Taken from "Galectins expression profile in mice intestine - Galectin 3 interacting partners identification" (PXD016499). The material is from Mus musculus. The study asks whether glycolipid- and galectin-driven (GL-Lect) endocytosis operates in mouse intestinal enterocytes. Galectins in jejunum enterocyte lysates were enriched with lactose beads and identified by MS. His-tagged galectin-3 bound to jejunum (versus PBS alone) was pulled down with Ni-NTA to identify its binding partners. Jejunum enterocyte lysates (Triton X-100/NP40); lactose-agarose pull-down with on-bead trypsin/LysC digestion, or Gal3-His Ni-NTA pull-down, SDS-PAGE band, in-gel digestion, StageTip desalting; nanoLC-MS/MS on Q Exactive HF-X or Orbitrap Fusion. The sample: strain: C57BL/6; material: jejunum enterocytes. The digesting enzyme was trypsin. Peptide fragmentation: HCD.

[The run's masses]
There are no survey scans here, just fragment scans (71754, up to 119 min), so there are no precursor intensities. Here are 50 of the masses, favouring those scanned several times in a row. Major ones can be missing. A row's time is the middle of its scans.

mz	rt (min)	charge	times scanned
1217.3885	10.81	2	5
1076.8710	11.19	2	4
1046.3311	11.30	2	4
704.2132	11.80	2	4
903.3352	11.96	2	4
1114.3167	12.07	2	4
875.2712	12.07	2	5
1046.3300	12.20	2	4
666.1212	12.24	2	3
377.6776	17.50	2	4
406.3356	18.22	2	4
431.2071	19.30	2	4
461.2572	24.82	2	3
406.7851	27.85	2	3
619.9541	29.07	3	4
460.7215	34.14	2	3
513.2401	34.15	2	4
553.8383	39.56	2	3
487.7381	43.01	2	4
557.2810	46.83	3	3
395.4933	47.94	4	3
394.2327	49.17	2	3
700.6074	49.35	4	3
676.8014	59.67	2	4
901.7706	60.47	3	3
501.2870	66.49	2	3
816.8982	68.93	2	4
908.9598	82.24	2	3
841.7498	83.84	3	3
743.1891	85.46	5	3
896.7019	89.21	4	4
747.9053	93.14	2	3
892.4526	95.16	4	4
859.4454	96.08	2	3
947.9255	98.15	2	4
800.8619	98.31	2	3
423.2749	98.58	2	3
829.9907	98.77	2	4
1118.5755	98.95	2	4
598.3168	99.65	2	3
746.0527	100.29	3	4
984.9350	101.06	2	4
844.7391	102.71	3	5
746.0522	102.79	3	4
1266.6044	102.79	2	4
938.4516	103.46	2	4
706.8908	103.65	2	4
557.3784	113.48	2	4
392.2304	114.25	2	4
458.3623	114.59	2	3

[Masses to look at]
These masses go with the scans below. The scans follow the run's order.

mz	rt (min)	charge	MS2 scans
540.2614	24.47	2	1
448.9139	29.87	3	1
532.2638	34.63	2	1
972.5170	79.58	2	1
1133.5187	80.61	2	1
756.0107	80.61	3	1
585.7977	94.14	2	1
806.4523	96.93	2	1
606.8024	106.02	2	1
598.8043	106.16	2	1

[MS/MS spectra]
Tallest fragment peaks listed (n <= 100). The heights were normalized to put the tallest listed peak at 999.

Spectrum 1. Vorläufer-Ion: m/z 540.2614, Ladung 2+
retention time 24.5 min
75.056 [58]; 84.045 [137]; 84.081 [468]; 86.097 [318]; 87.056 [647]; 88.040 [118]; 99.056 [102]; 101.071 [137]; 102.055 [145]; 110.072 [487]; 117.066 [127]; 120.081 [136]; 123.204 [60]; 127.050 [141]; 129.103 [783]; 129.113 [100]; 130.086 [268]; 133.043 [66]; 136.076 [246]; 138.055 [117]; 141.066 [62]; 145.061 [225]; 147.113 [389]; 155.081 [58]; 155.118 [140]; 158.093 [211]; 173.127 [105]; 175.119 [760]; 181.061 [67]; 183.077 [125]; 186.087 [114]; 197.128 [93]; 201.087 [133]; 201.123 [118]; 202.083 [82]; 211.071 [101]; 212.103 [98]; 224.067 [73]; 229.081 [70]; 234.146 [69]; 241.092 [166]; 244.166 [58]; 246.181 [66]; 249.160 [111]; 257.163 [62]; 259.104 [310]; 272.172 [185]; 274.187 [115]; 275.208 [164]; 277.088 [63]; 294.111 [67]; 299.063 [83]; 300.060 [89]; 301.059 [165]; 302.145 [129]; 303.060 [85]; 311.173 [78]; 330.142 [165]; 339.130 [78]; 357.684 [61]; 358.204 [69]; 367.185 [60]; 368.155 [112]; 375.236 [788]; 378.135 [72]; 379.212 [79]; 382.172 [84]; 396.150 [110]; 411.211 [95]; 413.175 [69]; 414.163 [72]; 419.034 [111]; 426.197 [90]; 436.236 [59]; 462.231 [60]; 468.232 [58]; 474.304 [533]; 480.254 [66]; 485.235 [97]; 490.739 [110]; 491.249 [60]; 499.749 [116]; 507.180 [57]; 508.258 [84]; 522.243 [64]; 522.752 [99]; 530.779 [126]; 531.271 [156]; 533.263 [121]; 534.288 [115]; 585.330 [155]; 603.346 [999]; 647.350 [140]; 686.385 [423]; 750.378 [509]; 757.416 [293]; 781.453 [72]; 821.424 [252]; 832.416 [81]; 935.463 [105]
Proposed peptide: GSNAM[+15.9949]EVTVR - 99%
Fragment matches: y1 = 175.119; y2 = 274.187; y3 = 375.236; y4 = 474.304; y5 = 603.346; y6 = 750.378; y7 = 821.424; y7^2 = 411.211; y8 = 935.463; y8^2 = 468.232; b2 = 145.061; b3 = 259.104; b4 = 330.142; y1-17 = 158.093; y2-17 = 257.163; y6-64 = 686.385; y6-17^2 = 367.185; y7-64 = 757.416; y7-64^2 = 379.212; y8-64^2 = 436.236; b2-18 = 127.050; b3-18 = 241.092; a2 = 117.066; a4 = 302.145; immonium E-18 = 84.045; immonium N = 87.056; immonium E = 102.055; immonium R = 129.113

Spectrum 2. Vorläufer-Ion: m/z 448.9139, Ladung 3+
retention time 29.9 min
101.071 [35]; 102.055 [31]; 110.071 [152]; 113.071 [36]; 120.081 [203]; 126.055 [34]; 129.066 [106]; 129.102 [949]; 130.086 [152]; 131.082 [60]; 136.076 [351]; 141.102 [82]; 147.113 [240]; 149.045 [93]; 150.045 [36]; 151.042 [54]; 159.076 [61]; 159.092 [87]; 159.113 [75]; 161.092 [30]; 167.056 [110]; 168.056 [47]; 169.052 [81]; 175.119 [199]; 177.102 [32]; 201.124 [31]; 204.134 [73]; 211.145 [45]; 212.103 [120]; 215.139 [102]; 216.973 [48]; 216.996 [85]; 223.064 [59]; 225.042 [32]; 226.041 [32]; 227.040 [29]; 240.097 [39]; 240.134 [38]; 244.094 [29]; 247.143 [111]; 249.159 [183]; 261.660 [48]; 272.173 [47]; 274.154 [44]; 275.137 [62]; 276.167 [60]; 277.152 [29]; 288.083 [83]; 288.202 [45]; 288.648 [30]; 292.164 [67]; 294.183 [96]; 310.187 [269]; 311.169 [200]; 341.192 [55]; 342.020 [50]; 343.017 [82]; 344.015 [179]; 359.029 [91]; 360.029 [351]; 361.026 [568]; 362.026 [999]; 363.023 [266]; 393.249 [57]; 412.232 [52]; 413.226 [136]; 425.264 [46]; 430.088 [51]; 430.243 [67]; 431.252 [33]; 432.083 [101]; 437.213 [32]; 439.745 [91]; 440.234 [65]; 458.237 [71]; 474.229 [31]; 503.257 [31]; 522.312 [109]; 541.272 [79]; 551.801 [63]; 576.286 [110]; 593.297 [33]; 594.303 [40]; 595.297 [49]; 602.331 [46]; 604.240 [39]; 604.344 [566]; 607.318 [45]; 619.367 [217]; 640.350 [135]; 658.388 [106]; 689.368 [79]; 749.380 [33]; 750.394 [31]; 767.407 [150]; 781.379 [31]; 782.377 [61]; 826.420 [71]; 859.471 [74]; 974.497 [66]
Proposed peptide: IEKDGLLYHTR - 90%
Fragment matches: y1 = 175.119; y2 = 276.167; y3 = 413.226; y4 = 576.286; y4^2 = 288.648; y5 = 689.368; y7 = 859.471; y7^2 = 430.243; y8 = 974.497; y9^2 = 551.801; y10-18^2 = 607.318; b8-17^2 = 458.237; a2 = 215.139; immonium E = 102.055; immonium H = 110.071; immonium Y = 136.076

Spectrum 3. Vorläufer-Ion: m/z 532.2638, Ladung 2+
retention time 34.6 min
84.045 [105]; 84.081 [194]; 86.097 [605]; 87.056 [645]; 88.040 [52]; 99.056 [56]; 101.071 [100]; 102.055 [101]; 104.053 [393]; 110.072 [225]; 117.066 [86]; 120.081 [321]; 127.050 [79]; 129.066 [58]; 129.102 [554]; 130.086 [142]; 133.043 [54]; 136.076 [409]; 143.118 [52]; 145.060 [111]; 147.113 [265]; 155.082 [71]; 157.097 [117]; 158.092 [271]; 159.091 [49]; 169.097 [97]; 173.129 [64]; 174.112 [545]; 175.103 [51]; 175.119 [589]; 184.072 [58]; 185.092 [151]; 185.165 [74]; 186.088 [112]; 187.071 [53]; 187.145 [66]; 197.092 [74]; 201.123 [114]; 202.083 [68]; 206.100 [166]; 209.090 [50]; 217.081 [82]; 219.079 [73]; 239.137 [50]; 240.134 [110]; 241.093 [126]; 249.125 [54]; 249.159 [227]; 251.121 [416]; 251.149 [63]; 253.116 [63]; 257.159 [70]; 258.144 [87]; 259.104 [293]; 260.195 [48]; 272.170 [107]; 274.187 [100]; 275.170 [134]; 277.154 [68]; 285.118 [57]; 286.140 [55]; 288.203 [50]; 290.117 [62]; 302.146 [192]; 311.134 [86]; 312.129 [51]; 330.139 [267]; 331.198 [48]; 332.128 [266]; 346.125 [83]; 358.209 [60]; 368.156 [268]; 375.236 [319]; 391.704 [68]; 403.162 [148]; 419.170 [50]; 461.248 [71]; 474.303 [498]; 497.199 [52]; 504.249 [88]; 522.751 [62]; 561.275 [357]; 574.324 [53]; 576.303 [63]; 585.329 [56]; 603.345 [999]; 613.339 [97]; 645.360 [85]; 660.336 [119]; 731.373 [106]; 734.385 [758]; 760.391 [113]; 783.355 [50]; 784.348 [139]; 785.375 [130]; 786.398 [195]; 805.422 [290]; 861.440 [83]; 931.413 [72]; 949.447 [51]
Compared with scan 1, the neutral mass is about 16.00 Da lighter. The peaks in common include that scan's b2, b3, b4, y1, y2, y3, y4 and y5. Shifted by that mass: scan 1's y6 to 734.385, y7 to 805.422.
Proposed peptide: GSNAMEVTVR - 99%
Fragment matches: y1 = 175.119; y2 = 274.187; y3 = 375.236; y4 = 474.303; y5 = 603.345; y6 = 734.385; y7 = 805.422; b2 = 145.060; b3 = 259.104; b4 = 330.139; y1-17 = 158.092; y2-17 = 257.159; y3-17 = 358.209; y5-18 = 585.329; b2-18 = 127.050; b3-18 = 241.093; b4-18 = 312.129; a2 = 117.066; a4 = 302.146; int AME = 332.128; immonium E-18 = 84.045; immonium N = 87.056; immonium E = 102.055; immonium M = 104.053

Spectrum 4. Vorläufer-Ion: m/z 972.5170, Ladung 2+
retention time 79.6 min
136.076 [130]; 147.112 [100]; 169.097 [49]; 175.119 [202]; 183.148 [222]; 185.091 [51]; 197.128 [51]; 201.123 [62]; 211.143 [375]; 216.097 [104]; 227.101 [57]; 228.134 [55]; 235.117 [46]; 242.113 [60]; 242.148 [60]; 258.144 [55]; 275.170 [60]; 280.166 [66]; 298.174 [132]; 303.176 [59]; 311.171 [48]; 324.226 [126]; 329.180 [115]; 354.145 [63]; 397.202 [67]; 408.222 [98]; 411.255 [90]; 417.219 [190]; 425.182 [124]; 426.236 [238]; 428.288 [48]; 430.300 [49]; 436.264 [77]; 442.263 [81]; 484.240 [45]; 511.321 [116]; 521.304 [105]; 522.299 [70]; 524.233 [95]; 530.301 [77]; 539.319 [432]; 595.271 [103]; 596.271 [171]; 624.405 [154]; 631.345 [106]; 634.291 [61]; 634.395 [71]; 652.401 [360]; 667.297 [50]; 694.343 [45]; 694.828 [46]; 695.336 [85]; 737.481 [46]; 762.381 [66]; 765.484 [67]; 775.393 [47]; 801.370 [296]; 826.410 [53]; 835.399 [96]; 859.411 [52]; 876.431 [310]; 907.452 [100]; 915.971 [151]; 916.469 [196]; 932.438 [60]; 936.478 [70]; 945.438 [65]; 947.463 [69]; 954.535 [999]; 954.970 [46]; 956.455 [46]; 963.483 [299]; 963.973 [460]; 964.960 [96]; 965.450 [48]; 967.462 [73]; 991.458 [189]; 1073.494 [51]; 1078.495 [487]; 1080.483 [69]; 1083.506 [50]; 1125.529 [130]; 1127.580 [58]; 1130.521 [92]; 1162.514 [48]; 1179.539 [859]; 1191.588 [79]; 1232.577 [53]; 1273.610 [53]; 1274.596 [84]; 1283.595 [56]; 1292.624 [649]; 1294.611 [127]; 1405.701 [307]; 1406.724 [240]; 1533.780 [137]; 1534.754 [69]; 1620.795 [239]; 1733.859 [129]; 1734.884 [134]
Proposed peptide: IPLSQLLTSDNMTINQR - 99%
Fragment matches: y1 = 175.119; y2 = 303.176; y3 = 417.219; y4 = 530.301; y5 = 631.345; y6 = 762.381; y7 = 876.431; y8 = 991.458; y9 = 1078.495; y10 = 1179.539; y11 = 1292.624; y12 = 1405.701; y13 = 1533.780; y14 = 1620.795; y15 = 1733.859; y16^2 = 915.971; b2 = 211.143; b3 = 324.226; b4 = 411.255; b5 = 539.319; b6 = 652.401; b7 = 765.484; y7-17 = 859.411; y10-17 = 1162.514; y11-18 = 1274.596; y12-18^2 = 694.343; y16-17^2 = 907.452; b5-18 = 521.304; b5-17 = 522.299; b6-18 = 634.395; a2 = 183.148; a5 = 511.321; a6 = 624.405; int LS = 201.123; int SQ = 216.097; int IN = 228.134; int QL = 242.148; int PLS-18 = 280.166; int PLS = 298.174; int LSQ-18 = 311.171; int LSQ = 329.180; int PLSQ = 426.236; int LSQL = 442.263; y16^2 isotope = 916.469

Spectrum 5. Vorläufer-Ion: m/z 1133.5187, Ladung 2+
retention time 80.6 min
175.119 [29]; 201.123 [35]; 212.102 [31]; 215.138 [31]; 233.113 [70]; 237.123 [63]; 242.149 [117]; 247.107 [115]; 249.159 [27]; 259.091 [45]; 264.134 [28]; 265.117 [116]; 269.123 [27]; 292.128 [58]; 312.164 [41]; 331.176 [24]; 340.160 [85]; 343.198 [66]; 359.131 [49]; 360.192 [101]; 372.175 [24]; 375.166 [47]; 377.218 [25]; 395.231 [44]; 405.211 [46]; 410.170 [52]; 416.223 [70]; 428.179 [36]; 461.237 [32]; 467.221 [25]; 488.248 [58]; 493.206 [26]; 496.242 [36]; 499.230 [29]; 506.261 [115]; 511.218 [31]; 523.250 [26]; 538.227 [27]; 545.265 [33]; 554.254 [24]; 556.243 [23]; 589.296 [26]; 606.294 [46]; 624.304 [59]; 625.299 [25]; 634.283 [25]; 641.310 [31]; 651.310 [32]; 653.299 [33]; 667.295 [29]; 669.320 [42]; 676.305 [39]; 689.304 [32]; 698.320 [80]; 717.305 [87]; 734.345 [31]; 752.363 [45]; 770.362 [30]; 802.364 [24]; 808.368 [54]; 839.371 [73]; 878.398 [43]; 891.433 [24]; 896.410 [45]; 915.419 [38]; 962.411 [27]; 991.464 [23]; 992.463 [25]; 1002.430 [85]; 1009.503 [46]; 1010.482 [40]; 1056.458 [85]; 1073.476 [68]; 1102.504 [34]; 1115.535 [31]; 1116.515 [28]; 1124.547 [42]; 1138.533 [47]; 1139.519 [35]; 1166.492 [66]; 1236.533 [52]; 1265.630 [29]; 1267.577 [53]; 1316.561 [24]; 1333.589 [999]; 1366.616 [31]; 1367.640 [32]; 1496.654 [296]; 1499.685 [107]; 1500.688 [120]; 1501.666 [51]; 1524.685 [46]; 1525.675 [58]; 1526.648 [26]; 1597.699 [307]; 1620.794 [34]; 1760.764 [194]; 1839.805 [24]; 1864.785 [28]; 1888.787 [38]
Proposed peptide: YTLQYTYPYAYYMESGPR - 90%
Fragment matches: y1 = 175.119; y4 = 416.223; y5 = 545.265; y6 = 676.305; y7 = 839.371; y8 = 1002.430; y9 = 1073.476; y10 = 1236.533; y11 = 1333.589; y11^2 = 667.295; y12 = 1496.654; y13 = 1597.699; y14 = 1760.764; y15 = 1888.787; b2 = 265.117; b4 = 506.261; b5 = 669.320; b6 = 770.362; y3-17 = 312.164; y9-17 = 1056.458; y11-17 = 1316.561; y16-18^2 = 992.463; b2-18 = 247.107; b3-18 = 360.192; b4-18 = 488.248; b5-18 = 651.310; b6-18 = 752.363; b7-18 = 915.419; a2 = 237.123; int TL = 215.138; int LQ = 242.149; int QY-28 = 264.134; int QY = 292.128; int TLQ = 343.198; int LQY = 405.211; int YTY-18 = 410.170; int YTY = 428.179

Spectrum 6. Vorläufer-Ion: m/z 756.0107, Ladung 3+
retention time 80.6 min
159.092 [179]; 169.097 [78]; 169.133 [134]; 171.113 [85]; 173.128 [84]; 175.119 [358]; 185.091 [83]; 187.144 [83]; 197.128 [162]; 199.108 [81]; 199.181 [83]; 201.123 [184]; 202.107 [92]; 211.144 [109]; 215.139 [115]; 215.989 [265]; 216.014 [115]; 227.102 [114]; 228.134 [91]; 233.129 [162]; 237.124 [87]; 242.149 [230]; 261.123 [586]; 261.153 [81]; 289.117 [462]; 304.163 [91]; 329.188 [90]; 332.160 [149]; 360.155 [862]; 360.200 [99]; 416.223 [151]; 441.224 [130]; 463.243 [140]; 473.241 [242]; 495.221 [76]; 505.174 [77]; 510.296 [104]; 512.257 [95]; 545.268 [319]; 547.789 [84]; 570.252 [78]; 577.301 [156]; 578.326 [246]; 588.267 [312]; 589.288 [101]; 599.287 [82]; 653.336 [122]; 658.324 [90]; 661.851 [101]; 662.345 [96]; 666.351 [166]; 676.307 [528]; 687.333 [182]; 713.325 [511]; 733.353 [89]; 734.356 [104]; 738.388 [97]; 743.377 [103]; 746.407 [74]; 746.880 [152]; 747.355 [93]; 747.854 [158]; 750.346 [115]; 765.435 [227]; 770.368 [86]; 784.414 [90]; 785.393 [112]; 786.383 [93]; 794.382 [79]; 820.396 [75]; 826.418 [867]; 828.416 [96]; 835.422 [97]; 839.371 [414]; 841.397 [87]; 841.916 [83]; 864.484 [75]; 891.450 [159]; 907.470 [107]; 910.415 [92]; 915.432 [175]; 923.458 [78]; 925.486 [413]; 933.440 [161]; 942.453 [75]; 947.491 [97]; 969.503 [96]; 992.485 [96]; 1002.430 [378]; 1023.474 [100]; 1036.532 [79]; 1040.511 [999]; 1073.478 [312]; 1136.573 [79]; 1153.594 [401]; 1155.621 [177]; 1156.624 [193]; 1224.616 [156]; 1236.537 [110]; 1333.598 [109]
Same neutral mass as scan 5, in a different charge state and at about the same time. The peaks in common include that scan's y4, y5, y6, y7, y8, y9, y10 and y11.
Proposed peptide: YTLQYTYPYAYYMESGPR - 99%
Fragment matches: y1 = 175.119; y3 = 329.188; y4 = 416.223; y5 = 545.268; y6 = 676.307; y7 = 839.371; y8 = 1002.430; y9 = 1073.478; y10 = 1236.537; y11 = 1333.598; b6 = 770.368; b7 = 933.440; b7-18 = 915.432; a2 = 237.124; p-17^3 = 750.346

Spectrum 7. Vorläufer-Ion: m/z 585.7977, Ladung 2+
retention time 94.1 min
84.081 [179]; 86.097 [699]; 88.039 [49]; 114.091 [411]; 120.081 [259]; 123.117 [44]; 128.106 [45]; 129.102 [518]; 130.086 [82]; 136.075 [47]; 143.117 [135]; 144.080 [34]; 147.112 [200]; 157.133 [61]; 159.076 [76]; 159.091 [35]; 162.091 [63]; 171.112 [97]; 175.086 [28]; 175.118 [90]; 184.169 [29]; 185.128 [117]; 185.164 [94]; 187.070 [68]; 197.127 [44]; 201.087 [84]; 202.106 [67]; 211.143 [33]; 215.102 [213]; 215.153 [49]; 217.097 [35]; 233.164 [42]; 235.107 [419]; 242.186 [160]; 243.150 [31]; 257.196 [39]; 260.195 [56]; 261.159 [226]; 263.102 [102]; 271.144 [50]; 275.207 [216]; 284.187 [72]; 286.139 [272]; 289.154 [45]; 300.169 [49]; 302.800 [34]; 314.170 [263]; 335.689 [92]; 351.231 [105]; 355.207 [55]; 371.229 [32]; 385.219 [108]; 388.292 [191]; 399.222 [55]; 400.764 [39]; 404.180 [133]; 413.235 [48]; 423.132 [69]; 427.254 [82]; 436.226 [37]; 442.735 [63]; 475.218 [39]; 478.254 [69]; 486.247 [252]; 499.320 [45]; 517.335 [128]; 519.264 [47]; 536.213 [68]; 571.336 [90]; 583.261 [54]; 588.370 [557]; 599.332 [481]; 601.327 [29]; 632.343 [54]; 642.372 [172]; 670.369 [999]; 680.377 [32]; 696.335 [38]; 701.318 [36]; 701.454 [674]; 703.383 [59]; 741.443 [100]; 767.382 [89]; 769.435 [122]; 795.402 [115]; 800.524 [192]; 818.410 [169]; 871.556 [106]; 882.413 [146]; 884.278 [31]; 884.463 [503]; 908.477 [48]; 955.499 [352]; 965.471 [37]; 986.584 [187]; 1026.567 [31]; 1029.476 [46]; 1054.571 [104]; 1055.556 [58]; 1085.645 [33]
Proposed peptide: DFIDC[+57.0215]FLIK - 99%
Fragment matches: y1 = 147.112; y2 = 260.195; y5 = 680.377; y6 = 795.402; y7 = 908.477; y8 = 1055.556; b2 = 263.102; y1-18 = 129.102; y1-17 = 130.086; y2-18 = 242.186; a1 = 88.039; a2 = 235.107; immonium K-17 = 84.081; immonium L/I = 86.097; immonium F = 120.081

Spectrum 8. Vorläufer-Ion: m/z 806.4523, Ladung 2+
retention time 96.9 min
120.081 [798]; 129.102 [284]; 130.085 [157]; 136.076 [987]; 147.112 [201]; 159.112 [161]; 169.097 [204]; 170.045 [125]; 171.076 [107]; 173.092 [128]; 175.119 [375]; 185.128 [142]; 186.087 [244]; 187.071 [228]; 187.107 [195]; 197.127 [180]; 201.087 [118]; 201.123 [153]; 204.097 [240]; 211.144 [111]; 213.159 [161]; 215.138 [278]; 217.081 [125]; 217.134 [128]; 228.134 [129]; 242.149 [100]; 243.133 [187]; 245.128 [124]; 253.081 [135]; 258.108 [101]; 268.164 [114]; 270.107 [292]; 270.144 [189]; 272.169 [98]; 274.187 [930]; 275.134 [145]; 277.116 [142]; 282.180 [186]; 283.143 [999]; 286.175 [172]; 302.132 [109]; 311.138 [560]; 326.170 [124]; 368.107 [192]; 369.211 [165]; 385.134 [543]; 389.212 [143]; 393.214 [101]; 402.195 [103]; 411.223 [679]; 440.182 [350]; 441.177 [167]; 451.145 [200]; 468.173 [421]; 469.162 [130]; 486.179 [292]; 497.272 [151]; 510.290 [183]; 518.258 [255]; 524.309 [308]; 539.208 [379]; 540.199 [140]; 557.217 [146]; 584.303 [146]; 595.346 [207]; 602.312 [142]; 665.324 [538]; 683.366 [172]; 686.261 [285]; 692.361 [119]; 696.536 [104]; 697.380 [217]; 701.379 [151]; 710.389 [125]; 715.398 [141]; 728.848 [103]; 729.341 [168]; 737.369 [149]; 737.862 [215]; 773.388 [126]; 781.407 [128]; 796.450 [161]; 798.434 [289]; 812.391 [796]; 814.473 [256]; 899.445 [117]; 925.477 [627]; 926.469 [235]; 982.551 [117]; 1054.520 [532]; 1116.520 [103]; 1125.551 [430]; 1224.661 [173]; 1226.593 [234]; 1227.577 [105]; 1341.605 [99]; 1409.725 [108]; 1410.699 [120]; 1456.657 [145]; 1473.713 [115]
Proposed peptide: ISSVQSIVPALEIANA - 90%
Fragment matches: y2 = 204.097; y3 = 275.134; y7 = 701.379; y8 = 798.434; b2 = 201.123; b6 = 602.312; b7 = 715.398; b8 = 814.473; b10 = 982.551; y2-18 = 186.087; y2-17 = 187.071; y3-17 = 258.108; y7-18 = 683.366; y8-17 = 781.407; b3-18 = 270.144; b4-18 = 369.211; b5-18 = 497.272; b6-18 = 584.303; b7-18 = 697.380; b8-18 = 796.450

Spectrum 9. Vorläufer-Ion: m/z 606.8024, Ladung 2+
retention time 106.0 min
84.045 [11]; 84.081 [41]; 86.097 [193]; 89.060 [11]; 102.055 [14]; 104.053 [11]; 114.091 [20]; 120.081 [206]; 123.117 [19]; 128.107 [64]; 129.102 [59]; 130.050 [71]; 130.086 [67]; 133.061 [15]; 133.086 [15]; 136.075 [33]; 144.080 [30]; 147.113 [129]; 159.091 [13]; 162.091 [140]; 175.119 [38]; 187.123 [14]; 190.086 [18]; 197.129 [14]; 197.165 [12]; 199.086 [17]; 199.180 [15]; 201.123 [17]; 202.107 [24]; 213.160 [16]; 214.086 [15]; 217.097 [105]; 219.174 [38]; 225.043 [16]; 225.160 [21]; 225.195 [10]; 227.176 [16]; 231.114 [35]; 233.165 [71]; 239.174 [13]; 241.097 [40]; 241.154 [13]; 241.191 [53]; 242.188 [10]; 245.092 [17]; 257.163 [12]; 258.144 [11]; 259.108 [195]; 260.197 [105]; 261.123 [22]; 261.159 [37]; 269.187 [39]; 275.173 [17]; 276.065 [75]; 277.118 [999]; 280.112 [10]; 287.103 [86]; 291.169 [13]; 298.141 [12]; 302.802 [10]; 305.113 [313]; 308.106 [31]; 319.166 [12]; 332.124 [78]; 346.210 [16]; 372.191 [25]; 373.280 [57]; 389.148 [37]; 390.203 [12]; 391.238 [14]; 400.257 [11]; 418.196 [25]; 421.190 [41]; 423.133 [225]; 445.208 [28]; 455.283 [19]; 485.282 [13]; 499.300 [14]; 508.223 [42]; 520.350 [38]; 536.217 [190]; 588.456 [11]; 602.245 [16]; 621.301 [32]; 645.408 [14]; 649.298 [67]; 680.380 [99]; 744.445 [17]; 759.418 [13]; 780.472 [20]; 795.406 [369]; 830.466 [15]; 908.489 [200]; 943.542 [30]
Relative to scan 7, this peptide measures about 42.01 Da heavier. Recurring here: scan 7's y1, y2, y5, y6 and y7. Moved by the same mass: that scan's b2 to 305.113.
Proposed peptide: [+42.0106]-DFIDC[+57.0215]FLIK - 75%
Fragment matches: y1 = 147.113; y2 = 260.197; y3 = 373.280; y4 = 520.350; y5 = 680.380; y6 = 795.406; y7 = 908.489; b2 = 305.113; b3 = 418.196; y1-18 = 129.102; y1-17 = 130.086; y2-18 = 242.188; b2-18 = 287.103; a1 = 130.050; a2 = 277.118; a3 = 390.203; int LI-28 = 199.180; int LI = 227.176; int FI-28 = 233.165; int FI = 261.159; int DC[+57.0215] = 276.065; int C[+57.0215]F-28 = 280.112; int C[+57.0215]F = 308.106; int IDC[+57.0215] = 389.148; int C[+57.0215]FL = 421.190; int DC[+57.0215]F = 423.133; int FIDC[+57.0215] = 536.217; immonium K-17 = 84.081; immonium L/I = 86.097; immonium F = 120.081

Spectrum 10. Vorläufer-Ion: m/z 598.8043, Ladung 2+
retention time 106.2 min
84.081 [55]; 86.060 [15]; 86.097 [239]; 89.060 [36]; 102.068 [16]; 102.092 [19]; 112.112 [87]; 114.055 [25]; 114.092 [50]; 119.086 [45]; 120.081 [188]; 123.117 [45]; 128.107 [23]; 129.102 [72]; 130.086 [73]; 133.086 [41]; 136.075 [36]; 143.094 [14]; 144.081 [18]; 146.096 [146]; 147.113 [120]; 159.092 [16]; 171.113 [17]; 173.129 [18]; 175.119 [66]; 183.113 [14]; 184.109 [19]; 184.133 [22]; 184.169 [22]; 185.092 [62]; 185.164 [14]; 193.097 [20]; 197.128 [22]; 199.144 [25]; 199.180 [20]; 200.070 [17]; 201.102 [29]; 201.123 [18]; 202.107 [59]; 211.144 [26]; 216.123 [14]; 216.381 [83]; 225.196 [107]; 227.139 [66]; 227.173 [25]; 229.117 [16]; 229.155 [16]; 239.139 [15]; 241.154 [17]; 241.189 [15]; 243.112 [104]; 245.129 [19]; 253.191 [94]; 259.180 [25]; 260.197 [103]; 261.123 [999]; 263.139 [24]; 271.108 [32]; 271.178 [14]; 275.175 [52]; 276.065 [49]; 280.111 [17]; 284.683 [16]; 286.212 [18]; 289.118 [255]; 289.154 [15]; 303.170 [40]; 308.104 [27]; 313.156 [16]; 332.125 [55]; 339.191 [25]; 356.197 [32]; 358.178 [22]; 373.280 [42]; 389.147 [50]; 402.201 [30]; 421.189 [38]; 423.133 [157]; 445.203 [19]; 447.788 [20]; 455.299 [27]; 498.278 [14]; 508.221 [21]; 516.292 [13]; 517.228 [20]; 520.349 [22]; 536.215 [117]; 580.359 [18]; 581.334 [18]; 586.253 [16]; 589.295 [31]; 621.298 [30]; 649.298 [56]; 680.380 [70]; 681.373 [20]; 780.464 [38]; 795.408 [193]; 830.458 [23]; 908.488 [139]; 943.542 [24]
Against scan 7, this peptide measures about 26.01 Da heavier. The peaks in common include that scan's y1, y2, y5, y6 and y7. Moved by the same mass: that scan's b2 to 289.118.
Proposed peptide: [+26.0157]-DFIDC[+57.0215]FLIK - 80%
Fragment matches: y1 = 147.113; y2 = 260.197; y3 = 373.280; y4 = 520.349; y5 = 680.380; y6 = 795.408; y7 = 908.488; b2 = 289.118; b3 = 402.201; b4 = 517.228; y1-18 = 129.102; y1-17 = 130.086; b2-18 = 271.108; a1 = 114.055; a2 = 261.123; int LI-28 = 199.180; int ID-28 = 201.123; int LI = 227.173; int ID = 229.117; int DC[+57.0215] = 276.065; int C[+57.0215]F-28 = 280.111; int C[+57.0215]F = 308.104; int IDC[+57.0215] = 389.147; int C[+57.0215]FL = 421.189; int DC[+57.0215]F = 423.133; int FIDC[+57.0215] = 536.215; immonium K-17 = 84.081; immonium L/I = 86.097; immonium F = 120.081

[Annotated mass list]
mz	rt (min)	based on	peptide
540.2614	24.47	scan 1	GSNAM[+15.9949]EVTVR
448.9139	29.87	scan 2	IEKDGLLYHTR
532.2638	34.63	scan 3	GSNAMEVTVR
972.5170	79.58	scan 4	IPLSQLLTSDNMTINQR
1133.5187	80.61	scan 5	YTLQYTYPYAYYMESGPR
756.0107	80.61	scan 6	YTLQYTYPYAYYMESGPR
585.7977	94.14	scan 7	DFIDC[+57.0215]FLIK
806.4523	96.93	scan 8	ISSVQSIVPALEIANA
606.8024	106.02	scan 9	[+42.0106]-DFIDC[+57.0215]FLIK (uncertain)
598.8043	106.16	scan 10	[+26.0157]-DFIDC[+57.0215]FLIK (uncertain)